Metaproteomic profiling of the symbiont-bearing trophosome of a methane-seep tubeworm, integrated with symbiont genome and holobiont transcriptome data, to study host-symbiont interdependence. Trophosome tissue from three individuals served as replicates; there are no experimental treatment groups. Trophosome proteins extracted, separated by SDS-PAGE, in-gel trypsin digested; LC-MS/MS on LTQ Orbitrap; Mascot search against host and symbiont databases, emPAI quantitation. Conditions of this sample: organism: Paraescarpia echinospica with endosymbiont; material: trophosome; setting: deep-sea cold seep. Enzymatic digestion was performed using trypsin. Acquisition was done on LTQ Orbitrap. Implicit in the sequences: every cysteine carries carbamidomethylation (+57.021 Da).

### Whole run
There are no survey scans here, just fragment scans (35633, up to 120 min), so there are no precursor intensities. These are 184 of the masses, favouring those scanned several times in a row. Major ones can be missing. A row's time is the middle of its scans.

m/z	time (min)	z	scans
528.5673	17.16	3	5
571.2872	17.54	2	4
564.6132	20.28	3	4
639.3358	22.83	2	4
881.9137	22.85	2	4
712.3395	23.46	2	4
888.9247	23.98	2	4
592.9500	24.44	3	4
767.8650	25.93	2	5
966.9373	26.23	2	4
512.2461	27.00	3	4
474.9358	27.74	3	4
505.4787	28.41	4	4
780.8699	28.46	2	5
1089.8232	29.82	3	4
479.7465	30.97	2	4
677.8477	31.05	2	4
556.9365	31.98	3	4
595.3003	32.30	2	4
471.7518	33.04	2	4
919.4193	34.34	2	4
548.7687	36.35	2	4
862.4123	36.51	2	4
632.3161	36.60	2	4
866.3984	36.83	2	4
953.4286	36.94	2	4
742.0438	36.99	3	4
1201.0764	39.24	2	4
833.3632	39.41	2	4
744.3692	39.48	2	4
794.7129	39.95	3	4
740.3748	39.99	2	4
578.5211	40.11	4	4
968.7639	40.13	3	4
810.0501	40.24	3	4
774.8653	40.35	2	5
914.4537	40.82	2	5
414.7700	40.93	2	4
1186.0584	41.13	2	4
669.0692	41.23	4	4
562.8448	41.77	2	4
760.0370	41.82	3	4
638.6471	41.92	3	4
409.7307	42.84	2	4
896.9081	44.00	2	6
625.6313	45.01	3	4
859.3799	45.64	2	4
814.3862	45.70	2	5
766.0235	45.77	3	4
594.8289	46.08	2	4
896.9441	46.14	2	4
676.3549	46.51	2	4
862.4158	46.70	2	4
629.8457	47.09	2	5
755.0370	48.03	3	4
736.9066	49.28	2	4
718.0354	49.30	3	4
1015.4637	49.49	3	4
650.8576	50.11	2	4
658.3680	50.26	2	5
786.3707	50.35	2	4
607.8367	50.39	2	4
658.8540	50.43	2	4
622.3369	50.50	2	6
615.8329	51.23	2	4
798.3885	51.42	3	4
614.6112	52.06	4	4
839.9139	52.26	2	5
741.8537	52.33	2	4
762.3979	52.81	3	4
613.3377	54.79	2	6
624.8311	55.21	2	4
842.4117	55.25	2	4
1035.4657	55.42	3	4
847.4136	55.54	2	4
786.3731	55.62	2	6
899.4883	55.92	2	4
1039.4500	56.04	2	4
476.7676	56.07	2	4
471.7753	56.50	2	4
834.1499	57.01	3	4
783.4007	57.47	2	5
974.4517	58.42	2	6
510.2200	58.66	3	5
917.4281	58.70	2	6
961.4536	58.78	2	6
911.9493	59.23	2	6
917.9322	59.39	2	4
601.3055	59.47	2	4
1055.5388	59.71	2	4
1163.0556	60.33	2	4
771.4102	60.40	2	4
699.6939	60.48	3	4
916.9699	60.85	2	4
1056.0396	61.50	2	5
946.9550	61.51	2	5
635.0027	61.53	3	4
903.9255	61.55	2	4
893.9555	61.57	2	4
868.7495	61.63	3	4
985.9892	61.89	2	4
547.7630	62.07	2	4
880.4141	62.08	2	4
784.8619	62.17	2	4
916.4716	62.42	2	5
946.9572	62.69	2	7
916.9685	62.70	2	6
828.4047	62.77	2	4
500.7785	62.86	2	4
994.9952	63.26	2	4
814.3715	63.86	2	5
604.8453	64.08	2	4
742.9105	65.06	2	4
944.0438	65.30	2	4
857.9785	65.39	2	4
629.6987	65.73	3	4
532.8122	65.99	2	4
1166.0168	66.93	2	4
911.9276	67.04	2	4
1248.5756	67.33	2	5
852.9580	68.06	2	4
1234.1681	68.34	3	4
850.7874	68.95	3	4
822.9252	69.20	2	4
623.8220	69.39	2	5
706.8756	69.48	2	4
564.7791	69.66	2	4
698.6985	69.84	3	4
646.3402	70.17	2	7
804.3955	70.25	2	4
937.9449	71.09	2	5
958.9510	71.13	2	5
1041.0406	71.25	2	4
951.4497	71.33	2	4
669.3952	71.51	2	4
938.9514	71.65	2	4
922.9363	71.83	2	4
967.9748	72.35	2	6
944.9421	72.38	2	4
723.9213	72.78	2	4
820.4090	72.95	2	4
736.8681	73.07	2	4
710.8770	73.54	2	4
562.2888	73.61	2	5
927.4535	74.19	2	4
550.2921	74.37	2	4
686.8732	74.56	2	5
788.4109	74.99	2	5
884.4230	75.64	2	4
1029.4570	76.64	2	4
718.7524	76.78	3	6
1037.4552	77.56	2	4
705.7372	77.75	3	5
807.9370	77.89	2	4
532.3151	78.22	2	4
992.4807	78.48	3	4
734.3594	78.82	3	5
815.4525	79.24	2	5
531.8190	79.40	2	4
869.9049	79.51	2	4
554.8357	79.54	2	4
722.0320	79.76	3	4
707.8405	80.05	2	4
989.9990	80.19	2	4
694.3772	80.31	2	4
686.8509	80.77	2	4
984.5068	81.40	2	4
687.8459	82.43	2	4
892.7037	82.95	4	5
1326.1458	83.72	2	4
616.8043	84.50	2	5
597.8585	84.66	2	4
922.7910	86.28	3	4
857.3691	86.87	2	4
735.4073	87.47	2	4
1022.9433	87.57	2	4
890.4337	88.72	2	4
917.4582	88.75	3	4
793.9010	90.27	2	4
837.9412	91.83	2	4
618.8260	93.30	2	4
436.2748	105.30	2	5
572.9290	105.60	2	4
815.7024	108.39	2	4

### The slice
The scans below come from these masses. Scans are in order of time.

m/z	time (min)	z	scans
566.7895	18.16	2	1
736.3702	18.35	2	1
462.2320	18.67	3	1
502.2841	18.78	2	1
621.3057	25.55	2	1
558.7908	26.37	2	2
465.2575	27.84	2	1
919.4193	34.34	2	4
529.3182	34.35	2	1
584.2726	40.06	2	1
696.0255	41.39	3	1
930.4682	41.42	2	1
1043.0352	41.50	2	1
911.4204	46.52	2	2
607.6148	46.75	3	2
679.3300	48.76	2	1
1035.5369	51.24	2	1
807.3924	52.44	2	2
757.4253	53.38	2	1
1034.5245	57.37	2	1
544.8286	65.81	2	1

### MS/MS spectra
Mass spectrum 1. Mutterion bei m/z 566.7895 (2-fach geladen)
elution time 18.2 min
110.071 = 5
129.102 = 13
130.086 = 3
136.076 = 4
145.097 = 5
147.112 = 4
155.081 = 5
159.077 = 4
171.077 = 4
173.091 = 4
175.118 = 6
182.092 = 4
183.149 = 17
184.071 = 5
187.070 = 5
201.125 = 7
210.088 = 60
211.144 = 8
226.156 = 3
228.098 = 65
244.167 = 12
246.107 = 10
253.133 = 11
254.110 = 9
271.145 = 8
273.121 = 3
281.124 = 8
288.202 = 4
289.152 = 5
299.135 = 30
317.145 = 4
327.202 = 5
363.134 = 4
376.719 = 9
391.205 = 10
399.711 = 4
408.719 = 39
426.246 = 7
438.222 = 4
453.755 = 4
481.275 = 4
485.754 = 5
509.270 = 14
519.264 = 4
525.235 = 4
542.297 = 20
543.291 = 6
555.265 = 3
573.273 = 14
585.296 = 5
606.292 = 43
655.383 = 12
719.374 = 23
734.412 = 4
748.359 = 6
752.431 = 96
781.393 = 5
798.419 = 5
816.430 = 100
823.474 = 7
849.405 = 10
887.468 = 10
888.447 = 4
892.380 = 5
Best candidate: GSTAPLSQM(ox)PK
Probability correct: 99%
Matched peaks:
y1-H2O 129.102
y1-NH3 130.086
internal TA-CO 145.097
y1 147.112
internal TA-H2O 155.081
internal TA 173.091
internal PL-CO 183.149
internal LS 201.125
internal PL 211.144
y2-H2O 226.156
b3-H2O 228.098
y2 244.167
b3 246.107
a4 289.152
b4-H2O 299.135
b4 317.145
y3-CH4SO 327.202
internal SQM(ox) 363.134
y7-CH4SO^2 376.719
y3 391.205
y7-H2O^2 399.711
y7^2 408.719
y9-H2O^2 485.754
b6-H2O 509.270
y4 519.264
y5-CH4SO 542.297
internal PLSQM(ox) 573.273
y5 606.292
y6-CH4SO 655.383
y6 719.374
y7-CH4SO 752.431
y7-H2O 798.419
y7 816.430
y8-CH4SO 823.474
y8 887.468

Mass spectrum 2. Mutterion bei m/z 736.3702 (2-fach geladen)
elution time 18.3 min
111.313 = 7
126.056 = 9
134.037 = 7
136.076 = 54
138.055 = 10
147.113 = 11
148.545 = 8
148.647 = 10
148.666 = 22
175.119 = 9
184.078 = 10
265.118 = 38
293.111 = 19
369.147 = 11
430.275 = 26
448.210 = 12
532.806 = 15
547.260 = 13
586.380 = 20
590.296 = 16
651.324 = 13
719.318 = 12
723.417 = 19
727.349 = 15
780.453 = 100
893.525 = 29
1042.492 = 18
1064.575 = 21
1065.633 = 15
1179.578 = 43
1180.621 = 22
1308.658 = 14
Best candidate: YEDGNIGHRPSVK
Probability correct: 99%
Matched peaks:
imm. Y 136.076
y1 147.113
a2 265.118
b2 293.111
y4 430.275
y10^2 532.806
y6 723.417
p-H2O^2 727.349
y7 780.453
y8 893.525
y10 1064.575
y12 1308.658

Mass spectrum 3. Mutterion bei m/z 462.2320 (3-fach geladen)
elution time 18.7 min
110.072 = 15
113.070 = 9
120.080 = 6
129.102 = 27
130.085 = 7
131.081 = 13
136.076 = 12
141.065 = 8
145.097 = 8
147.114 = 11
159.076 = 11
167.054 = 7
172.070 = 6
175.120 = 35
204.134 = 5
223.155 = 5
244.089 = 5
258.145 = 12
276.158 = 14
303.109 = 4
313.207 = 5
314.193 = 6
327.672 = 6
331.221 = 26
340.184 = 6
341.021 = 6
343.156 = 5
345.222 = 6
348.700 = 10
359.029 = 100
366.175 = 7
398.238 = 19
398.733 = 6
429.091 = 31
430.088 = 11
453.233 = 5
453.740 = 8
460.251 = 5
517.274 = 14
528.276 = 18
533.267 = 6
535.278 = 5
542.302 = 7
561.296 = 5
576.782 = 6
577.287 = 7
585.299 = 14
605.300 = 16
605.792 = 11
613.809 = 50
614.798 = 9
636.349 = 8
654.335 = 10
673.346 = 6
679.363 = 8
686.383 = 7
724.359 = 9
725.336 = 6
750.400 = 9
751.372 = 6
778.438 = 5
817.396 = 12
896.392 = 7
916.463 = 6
Best candidate: GTGNMEVHLDRR
Probability correct: 99%
Matched peaks:
imm. H 110.072
a2 131.081
b2-H2O 141.065
b2 159.076
y1 175.120
y2-NH3 314.193
y2 331.221
y5-NH3^2 340.184
y5^2 348.700
y6^2 398.238
y8^2 528.276
y4-NH3 542.302
y9-NH3^2 576.782
y9-NH3^2+i 577.287
y9^2 585.299
y10-NH3^2 605.300
b11^2 605.792
y10^2 613.809
y5-NH3 679.363
y6-NH3 778.438

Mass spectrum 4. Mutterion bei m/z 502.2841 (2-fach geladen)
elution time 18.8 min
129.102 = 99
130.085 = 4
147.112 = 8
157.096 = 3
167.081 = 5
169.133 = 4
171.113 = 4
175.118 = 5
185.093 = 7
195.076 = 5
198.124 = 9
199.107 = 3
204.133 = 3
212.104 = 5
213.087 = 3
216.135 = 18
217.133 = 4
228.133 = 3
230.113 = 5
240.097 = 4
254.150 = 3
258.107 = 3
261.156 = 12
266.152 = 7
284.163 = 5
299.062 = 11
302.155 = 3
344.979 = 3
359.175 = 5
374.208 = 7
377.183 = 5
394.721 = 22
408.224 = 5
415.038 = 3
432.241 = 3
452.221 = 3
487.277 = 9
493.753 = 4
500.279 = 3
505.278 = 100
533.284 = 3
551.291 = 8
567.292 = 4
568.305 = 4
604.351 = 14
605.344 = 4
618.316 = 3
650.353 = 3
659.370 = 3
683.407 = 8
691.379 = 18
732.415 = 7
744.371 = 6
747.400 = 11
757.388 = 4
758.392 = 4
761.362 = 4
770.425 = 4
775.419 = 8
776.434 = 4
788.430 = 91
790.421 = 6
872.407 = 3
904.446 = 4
Best candidate: SKPSVPFGGK
Probability correct: 99%
Matched peaks:
y1-H2O 129.102
y1-NH3 130.085
y1 147.112
internal PS-CO 157.096
internal PS-H2O 167.081
internal PS 185.093
b2-H2O 198.124
b2-NH3 199.107
y2 204.133
b2 216.135
y3 261.156
internal PSV-H2O 266.152
internal PSV 284.163
internal PFGG 359.175
y8^2 394.721
y4 408.224
y5 505.278
y6 604.351
y7 691.379
y8-H2O 770.425
y8 788.430

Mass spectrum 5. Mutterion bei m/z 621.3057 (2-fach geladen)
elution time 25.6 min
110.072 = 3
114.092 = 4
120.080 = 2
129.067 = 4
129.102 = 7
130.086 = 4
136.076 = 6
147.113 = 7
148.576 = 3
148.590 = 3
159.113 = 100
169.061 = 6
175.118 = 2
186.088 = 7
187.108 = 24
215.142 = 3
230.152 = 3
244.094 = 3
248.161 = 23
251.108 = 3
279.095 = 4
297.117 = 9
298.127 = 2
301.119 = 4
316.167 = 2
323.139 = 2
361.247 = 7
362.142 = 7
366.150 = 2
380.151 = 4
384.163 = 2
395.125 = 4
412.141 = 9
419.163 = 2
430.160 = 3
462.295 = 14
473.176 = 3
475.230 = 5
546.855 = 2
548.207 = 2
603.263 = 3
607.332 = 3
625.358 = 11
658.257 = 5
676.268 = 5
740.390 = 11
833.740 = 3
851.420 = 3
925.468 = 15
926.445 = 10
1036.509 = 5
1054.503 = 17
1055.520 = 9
Best candidate: not identified

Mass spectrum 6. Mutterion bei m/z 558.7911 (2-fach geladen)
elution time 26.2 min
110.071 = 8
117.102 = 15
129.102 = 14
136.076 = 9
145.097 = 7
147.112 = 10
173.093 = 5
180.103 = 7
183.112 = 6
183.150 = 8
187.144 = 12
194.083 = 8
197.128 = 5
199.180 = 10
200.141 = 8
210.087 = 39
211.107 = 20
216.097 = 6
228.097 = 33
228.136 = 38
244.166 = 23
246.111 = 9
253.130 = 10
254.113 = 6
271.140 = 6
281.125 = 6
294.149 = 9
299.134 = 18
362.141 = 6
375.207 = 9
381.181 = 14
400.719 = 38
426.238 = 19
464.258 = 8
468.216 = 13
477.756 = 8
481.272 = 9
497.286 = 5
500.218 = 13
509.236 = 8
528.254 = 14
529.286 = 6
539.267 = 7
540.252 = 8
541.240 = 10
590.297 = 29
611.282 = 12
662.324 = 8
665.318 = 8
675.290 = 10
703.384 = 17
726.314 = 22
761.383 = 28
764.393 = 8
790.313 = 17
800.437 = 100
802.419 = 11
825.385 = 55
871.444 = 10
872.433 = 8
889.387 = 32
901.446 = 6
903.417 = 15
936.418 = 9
Compared with scan 1, the neutral mass is about 16.00 Da lighter. The peaks in common include that scan's b3, y1 and y2. Shifted by that mass, divided by the ion's charge: that scan's y3 to 375.207, y5 to 590.297, y6 to 703.384, y7 to 800.437, y7^2 to 400.719.
Best candidate: GSTAPLSQMPK
Probability correct: 99%
Matched peaks:
y1-H2O 129.102
y1 147.112
b3-H2O 228.097
y2 244.166
b3 246.111
b4-H2O 299.134
y3 375.207
y7^2 400.719
internal PLSQ 426.238
y9-H2O^2 477.756
y5 590.297
y6 703.384
y7 800.437

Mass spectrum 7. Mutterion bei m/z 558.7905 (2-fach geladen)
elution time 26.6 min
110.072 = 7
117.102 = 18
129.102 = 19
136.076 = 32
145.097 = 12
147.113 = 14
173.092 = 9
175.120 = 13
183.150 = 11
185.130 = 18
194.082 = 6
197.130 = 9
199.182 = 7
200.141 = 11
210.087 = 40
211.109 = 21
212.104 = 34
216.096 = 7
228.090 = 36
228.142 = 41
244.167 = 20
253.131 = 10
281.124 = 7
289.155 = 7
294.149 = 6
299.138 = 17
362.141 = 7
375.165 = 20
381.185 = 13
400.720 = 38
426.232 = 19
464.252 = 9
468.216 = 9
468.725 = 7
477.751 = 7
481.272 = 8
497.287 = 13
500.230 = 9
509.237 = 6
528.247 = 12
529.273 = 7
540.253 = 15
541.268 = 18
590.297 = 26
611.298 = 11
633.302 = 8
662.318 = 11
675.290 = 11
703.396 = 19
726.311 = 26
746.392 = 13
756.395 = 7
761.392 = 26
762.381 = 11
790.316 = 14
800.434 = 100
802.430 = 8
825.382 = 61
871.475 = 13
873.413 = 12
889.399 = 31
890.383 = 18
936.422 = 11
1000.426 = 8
Same precursor as scan 6 and at about the same time. Recurring here: scan 6's y1, y2, y5, y7 and y7^2.
Best candidate: GSTAPLSQMPK
Probability correct: 98%
Matched peaks:
y1-H2O 129.102
y1 147.113
y2 244.167
b4-H2O 299.138
y7^2 400.720
internal PLSQ 426.232
y5 590.297
y7 800.434
y8 871.475
b9 873.413

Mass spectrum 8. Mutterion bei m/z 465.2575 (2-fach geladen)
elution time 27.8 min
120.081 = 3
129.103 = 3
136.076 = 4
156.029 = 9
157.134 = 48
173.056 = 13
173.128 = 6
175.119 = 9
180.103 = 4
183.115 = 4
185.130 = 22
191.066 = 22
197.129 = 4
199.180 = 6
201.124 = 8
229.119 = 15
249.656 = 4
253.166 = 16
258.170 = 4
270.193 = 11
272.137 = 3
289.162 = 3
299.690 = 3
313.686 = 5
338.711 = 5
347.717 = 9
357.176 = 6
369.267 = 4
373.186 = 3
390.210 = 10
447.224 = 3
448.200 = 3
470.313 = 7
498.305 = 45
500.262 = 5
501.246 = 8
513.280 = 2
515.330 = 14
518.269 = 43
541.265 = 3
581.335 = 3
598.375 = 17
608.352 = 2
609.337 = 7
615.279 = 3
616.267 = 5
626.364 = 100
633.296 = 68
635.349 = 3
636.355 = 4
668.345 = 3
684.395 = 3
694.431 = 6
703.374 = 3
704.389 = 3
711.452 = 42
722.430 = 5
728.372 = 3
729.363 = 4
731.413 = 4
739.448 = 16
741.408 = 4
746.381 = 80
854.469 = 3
Best candidate: IRVEQLDG
Probability correct: 99%
Matched peaks:
y2-H2O 173.056
y2 191.066
b4^2 249.656
b2-NH3 253.166
b2 270.193
b5^2 313.686
internal VEQ 357.176
a4 470.313
b4 498.305
internal RVEQ 513.280
b5-H2O 608.352
b5-NH3 609.337
b5 626.364
a6 711.452
b6 739.448
b7 854.469
Probably co-isolated: ALLDQTNR, charge 2, m/z 465.75; its peaks: y1 175.119, b2 185.130, y2 289.162, y3 390.210, y4 518.269, y5 633.296, y6 746.381

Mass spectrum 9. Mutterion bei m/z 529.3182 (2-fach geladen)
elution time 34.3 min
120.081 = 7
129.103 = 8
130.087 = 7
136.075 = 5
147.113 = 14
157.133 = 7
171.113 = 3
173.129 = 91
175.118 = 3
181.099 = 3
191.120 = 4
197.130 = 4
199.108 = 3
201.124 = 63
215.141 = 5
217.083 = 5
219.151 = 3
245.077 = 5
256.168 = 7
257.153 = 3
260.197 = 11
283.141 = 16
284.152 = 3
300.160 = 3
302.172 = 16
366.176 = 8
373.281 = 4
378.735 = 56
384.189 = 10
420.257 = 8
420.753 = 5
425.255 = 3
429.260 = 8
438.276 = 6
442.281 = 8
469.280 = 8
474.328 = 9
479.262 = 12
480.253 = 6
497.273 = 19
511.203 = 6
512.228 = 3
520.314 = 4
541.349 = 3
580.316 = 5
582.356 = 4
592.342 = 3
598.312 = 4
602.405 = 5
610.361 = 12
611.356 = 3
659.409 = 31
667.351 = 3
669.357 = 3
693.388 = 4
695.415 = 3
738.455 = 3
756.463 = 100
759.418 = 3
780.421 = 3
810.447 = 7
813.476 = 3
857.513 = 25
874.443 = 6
Best candidate: SLTPGQTLIK
Probability correct: 99%
Matched peaks:
y1-H2O 129.103
y1-NH3 130.087
y1 147.113
internal TP-CO 171.113
a2 173.129
internal TP-H2O 181.099
internal LT-H2O 197.130
internal TP 199.108
b2 201.124
internal LT 215.141
y2 260.197
internal PGQ 283.141
b3 302.172
y3 373.281
y7^2 378.735
internal TPGQ 384.189
y8-H2O^2 420.257
y8^2 429.260
y4 474.328
internal PGQTL 497.273
p-H2O^2 520.314
internal PGQTLI 610.361
y6 659.409
y7-H2O 738.455
y7 756.463
b8-H2O 780.421
y8 857.513

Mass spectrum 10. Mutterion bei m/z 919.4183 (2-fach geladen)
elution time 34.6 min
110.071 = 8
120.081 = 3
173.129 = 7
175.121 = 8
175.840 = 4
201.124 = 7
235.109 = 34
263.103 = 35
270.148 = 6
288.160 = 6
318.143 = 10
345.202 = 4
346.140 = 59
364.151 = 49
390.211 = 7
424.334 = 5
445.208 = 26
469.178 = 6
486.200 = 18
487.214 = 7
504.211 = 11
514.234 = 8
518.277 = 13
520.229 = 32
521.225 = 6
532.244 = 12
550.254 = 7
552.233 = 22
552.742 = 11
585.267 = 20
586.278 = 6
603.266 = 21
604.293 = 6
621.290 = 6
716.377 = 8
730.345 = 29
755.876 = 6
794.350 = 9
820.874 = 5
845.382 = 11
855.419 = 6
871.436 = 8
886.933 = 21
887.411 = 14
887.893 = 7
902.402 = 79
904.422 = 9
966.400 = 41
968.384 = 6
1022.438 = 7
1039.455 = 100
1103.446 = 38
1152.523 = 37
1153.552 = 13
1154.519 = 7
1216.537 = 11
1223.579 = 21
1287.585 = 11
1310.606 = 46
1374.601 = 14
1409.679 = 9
Best candidate: DFTVSAIHGDM(ox)EQSQR picked at isotope +1
Probability correct: 99%
Matched peaks:
imm. H 110.071
imm. F 120.081
internal TV-CO 173.129
y1 175.121
internal TV 201.124
a2 235.109
b2 263.103
b3-H2O 346.140
b3 364.151
y3 390.211
b4-H2O 445.208
y4 518.277
b5-H2O 532.244
b5 550.254
y9^2 552.233
b6 621.290
y6 794.350
y7-CH4SO 845.382
b8 871.436
y8-CH4SO 902.402
y8 966.400
y9-CH4SO 1039.455
y9 1103.446
y10 1216.537
y11-CH4SO 1223.579
y11 1287.585
y12 1374.601
y13-CH4SO 1409.679

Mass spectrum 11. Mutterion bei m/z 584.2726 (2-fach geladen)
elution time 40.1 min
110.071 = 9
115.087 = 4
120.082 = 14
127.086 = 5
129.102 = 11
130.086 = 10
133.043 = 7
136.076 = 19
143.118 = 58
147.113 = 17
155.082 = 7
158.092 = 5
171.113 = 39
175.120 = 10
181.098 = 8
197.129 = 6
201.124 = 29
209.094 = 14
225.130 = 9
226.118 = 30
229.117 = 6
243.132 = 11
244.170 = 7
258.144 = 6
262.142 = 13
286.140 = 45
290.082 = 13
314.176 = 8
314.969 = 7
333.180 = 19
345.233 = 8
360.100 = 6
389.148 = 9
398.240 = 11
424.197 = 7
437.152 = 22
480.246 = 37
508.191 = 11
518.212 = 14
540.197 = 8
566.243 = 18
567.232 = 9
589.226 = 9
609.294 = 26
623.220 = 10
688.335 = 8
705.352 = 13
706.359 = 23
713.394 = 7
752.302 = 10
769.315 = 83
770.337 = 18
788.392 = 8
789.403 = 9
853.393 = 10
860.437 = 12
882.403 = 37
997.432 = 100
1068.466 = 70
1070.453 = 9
Best candidate: VADICEFADK
Probability correct: 99%
Matched peaks:
imm. F 120.082
y1-H2O 129.102
y1-NH3 130.086
imm. C(cam) 133.043
a2 143.118
y1 147.113
b2 171.113
internal DI-CO 201.124
internal DI 229.117
a3 258.144
y2 262.142
b3 286.140
internal CE 290.082
y3 333.180
internal DIC 389.148
internal CEF 437.152
y4 480.246
internal CEFA 508.191
y5 609.294
y6-NH3 752.302
y6 769.315
y7 882.403
y8 997.432
y9 1068.466

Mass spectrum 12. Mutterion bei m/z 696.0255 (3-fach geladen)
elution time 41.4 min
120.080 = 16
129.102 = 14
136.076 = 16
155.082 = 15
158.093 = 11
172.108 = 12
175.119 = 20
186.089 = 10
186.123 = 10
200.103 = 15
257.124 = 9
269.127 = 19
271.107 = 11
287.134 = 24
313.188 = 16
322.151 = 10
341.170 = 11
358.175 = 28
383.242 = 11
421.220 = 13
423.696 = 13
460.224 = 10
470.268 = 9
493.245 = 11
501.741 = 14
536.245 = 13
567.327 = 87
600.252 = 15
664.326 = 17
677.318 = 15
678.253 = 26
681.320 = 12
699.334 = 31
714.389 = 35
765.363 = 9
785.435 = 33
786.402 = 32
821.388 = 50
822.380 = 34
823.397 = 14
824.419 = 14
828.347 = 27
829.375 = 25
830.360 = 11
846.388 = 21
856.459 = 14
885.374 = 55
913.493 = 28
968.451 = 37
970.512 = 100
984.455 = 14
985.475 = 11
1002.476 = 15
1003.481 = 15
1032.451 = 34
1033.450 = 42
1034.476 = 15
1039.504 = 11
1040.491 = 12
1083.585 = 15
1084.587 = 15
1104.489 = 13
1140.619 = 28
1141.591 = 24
Best candidate: QAIQNSGM(ox)VGLGGAAFPSHVK picked at isotope +1
Probability correct: 98%
Matched peaks:
imm. F 120.080
y1-H2O 129.102
a2 172.108
internal GGA 186.089
b2 200.103
internal GGAA 257.124
b3 313.188
internal PSH 322.151
y3 383.242
internal PSHV 421.220
y4 470.268
y5 567.327
b7-H2O 681.320
b7 699.334
y6 714.389
y7 785.435
b8 846.388
y8 856.459
y9 913.493
y10 970.512
b10-H2O 984.455
b10 1002.476
b10+i 1003.481
y11 1083.585
y11+i 1084.587
y12 1140.619

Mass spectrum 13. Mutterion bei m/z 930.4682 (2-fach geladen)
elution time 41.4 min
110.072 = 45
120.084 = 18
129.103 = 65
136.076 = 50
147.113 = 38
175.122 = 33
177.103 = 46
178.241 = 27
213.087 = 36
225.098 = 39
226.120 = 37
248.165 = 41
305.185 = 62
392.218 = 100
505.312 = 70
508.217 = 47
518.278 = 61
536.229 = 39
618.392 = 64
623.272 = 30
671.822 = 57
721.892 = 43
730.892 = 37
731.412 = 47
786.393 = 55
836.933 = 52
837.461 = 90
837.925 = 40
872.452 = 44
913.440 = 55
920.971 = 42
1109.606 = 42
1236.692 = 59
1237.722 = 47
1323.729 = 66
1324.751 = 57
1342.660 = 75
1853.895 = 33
Best candidate: DAPDHSKEDFVLLSGTK picked at isotope +1
Probability correct: 99%
Matched peaks:
imm. H 110.072
imm. F 120.084
y1-H2O 129.103
y1 147.113
y2 248.165
y3 305.185
y4 392.218
y6 618.392
y13-H2O^2 721.892
y13^2 730.892
y15^2 836.933
y16^2 872.452
p-H2O^2 920.971
y11 1236.692
y12 1323.729

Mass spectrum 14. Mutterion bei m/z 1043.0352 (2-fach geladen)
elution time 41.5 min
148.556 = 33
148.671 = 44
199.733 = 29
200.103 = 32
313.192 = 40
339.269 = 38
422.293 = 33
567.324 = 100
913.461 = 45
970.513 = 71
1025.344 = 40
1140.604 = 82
Best candidate: QAIQNSGM(ox)VGLGGAAFPSHVK
Probability correct: 90%
Matched peaks:
b2 200.103
b3 313.192
y5 567.324
y10 970.513
y12 1140.604

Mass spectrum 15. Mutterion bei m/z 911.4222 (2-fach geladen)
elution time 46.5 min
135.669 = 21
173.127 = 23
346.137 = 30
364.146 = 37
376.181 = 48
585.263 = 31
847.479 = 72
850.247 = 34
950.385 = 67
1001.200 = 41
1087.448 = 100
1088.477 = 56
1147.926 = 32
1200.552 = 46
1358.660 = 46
Best candidate: DFTVSAIHGDMEQSQR picked at isotope +1
Probability correct: 90%
Matched peaks:
b3-H2O 346.137
b3 364.146
y8 950.385
y9 1087.448
y10 1200.552

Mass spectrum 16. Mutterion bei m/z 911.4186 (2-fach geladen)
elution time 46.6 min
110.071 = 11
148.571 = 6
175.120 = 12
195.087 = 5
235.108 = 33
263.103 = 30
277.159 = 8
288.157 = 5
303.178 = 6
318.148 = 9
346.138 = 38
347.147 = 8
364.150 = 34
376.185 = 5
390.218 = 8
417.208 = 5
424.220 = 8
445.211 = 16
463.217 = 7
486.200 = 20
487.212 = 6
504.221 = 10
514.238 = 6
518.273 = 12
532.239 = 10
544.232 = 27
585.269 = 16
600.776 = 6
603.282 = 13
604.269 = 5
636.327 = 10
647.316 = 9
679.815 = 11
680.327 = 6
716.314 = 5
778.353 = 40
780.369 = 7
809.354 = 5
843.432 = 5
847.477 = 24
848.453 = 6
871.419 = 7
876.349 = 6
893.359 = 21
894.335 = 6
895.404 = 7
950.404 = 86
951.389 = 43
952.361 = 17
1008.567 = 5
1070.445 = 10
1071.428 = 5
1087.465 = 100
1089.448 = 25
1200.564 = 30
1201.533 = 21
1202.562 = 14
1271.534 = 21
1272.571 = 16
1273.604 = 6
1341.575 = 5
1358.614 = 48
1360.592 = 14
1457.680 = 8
Best candidate: DFTVSAIHGDMEQSQR picked at isotope +1
Probability correct: 99%
Matched peaks:
imm. H 110.071
y1 175.120
internal HG 195.087
a2 235.108
b2 263.103
internal TVS 288.157
y2 303.178
b3-H2O 346.138
b3 364.150
b4-H2O 445.211
b4 463.217
y4 518.273
b5-H2O 532.239
y9^2 544.232
y10^2 600.776
b6-H2O 603.282
y5 647.316
y12^2 679.815
b13^2 716.314
y6 778.353
a8 843.432
b8 871.419
y7-NH3 876.349
y8 950.404
y9-NH3 1070.445
y9 1087.465
y10 1200.564
y12-NH3 1341.575
y12 1358.614
y13 1457.680

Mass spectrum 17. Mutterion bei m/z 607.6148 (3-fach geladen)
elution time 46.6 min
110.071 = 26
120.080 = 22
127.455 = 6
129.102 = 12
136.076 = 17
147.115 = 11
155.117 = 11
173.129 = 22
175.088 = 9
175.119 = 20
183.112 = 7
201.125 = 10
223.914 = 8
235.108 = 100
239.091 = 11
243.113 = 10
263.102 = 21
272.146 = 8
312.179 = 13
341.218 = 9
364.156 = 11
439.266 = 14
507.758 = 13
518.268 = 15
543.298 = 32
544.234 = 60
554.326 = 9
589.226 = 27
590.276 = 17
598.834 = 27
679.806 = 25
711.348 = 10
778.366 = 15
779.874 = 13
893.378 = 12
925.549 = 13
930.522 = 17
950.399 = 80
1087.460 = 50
Best candidate: DFTVSAIHGDMEQSQR
Probability correct: 99%
Matched peaks:
imm. H 110.071
imm. F 120.080
internal TV-CO 173.129
y1 175.119
internal TV-H2O 183.112
internal TV 201.125
a2 235.108
b2 263.102
b3 364.156
y4 518.268
y9^2 544.234
y12^2 679.806
y14^2 779.874
y7 893.378
y8 950.399
y9 1087.460

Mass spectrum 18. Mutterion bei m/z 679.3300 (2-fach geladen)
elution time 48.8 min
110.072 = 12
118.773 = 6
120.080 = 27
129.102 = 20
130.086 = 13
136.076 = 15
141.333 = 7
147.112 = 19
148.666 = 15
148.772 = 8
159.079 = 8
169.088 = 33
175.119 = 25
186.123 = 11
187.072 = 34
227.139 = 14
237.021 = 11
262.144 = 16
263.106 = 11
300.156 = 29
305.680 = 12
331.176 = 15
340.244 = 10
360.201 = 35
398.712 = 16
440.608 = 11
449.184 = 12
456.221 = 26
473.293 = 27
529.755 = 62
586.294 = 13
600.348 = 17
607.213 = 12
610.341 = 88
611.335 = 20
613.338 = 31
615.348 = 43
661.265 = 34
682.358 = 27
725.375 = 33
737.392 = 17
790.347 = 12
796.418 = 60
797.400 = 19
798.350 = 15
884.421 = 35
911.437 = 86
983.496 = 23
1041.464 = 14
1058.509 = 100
Best candidate: GEIFDADHIANR
Probability correct: 99%
Matched peaks:
imm. H 110.072
imm. F 120.080
a2 159.079
y1 175.119
b2 187.072
b3 300.156
y3 360.201
y7^2 398.712
y8^2 456.221
y9^2 529.755
y10^2 586.294
y5 610.341
y6 725.375
y7 796.418
y8 911.437
y9-NH3 1041.464
y9 1058.509

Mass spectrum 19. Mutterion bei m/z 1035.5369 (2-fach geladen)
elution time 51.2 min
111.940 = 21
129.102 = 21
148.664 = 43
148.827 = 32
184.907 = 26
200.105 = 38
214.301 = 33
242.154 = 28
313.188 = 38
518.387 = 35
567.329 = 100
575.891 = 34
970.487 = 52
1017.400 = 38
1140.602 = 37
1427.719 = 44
Best candidate: QAIQNSGMVGLGGAAFPSHVK picked at isotope +1
Probability correct: 90%
Matched peaks:
y1-H2O 129.102
b2 200.105
b3 313.188
y5 567.329
y12 1140.602
y15 1427.719

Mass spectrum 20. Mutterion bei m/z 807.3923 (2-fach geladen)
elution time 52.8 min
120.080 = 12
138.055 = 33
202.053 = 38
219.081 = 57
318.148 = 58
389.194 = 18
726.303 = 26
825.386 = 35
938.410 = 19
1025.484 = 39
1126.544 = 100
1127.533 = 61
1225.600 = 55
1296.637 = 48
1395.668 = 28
Best candidate: AM(ox)VAVTSLVNNYCR
Probability correct: 90%
Matched peaks:
b2 219.081
b3 318.148
y5 726.303
y8 1025.484
y9 1126.544
y10 1225.600
y11 1296.637

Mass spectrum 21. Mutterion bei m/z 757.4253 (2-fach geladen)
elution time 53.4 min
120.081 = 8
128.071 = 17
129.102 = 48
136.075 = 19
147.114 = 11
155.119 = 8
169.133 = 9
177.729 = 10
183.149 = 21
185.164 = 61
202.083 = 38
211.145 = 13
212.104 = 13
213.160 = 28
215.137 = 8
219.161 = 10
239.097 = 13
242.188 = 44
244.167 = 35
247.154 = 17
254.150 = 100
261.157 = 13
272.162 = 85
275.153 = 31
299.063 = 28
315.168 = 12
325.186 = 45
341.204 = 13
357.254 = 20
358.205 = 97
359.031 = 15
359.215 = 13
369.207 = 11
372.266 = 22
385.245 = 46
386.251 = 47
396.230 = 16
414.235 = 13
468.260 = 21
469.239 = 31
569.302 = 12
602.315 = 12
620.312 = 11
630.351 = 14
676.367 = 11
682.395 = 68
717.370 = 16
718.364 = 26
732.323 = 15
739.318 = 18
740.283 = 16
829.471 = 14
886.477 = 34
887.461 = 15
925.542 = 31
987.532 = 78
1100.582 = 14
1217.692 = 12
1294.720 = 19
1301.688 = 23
Best candidate: LVSNITGFPVQPNK
Probability correct: 99%
Matched peaks:
imm. F 120.081
y1-H2O 129.102
y1 147.114
a2 185.164
b2 213.160
internal ITG-H2O 254.150
y2 261.157
internal ITG 272.162
internal SNI 315.168
internal PVQ 325.186
y3 358.205
b4-H2O 396.230
b4 414.235
y4-H2O 468.260
y4-NH3 469.239
y6 682.395
y7 829.471
y8 886.477
y9 987.532
y12 1301.688

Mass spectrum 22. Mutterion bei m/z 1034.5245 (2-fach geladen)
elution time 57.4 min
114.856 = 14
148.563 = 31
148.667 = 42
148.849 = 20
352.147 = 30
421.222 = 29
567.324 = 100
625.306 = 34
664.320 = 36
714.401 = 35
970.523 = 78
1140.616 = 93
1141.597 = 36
Compared with scan 14, this peptide measures about 17.02 Da lighter. Shared peaks include scan 14's y5, y10 and y12.
Best candidate: (pyro)-QAIQNSGM(ox)VGLGGAAFPSHVK
Probability correct: 90%
Matched peaks:
internal PSHV 421.222
y5 567.324
b6 625.306
b7-H2O 664.320
y6 714.401
y10 970.523
y12 1140.616

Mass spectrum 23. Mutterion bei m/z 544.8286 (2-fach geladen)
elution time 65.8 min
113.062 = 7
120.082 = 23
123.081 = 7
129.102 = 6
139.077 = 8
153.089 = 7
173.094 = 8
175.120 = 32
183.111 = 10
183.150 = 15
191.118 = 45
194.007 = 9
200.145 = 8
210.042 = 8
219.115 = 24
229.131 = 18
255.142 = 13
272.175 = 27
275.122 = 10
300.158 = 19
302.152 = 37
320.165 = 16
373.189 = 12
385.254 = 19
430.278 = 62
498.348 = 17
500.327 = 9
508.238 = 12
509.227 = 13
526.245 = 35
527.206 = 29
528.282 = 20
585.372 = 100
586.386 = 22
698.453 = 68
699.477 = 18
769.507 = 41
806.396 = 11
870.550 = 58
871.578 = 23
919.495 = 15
Best candidate: AFTAISIIPR
Probability correct: 99%
Matched peaks:
imm. F 120.082
internal TA 173.094
y1 175.120
a2 191.118
b2 219.115
y2-NH3 255.142
y2 272.175
b3-H2O 302.152
b3 320.165
b4-H2O 373.189
y3 385.254
y4 498.348
y5 585.372
y6 698.453
y7 769.507
y8 870.550

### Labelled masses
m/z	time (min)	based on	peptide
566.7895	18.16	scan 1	GSTAPLSQM(ox)PK
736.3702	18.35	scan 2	YEDGNIGHRPSVK
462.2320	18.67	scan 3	GTGNMEVHLDRR
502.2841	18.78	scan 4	SKPSVPFGGK
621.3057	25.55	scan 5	no label
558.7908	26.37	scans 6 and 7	GSTAPLSQMPK
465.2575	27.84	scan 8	IRVEQLDG
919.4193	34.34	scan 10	DFTVSAIHGDM(ox)EQSQR picked at isotope +1
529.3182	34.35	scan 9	SLTPGQTLIK
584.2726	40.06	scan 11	VADICEFADK
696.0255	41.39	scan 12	QAIQNSGM(ox)VGLGGAAFPSHVK picked at isotope +1
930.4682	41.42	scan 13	DAPDHSKEDFVLLSGTK picked at isotope +1
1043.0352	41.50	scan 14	QAIQNSGM(ox)VGLGGAAFPSHVK
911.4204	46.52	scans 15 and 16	DFTVSAIHGDMEQSQR picked at isotope +1
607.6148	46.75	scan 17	DFTVSAIHGDMEQSQR
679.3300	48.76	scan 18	GEIFDADHIANR
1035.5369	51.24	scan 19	QAIQNSGMVGLGGAAFPSHVK picked at isotope +1
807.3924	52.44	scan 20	AM(ox)VAVTSLVNNYCR
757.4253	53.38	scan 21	LVSNITGFPVQPNK
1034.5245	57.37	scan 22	(pyro)-QAIQNSGM(ox)VGLGGAAFPSHVK
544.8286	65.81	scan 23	AFTAISIIPR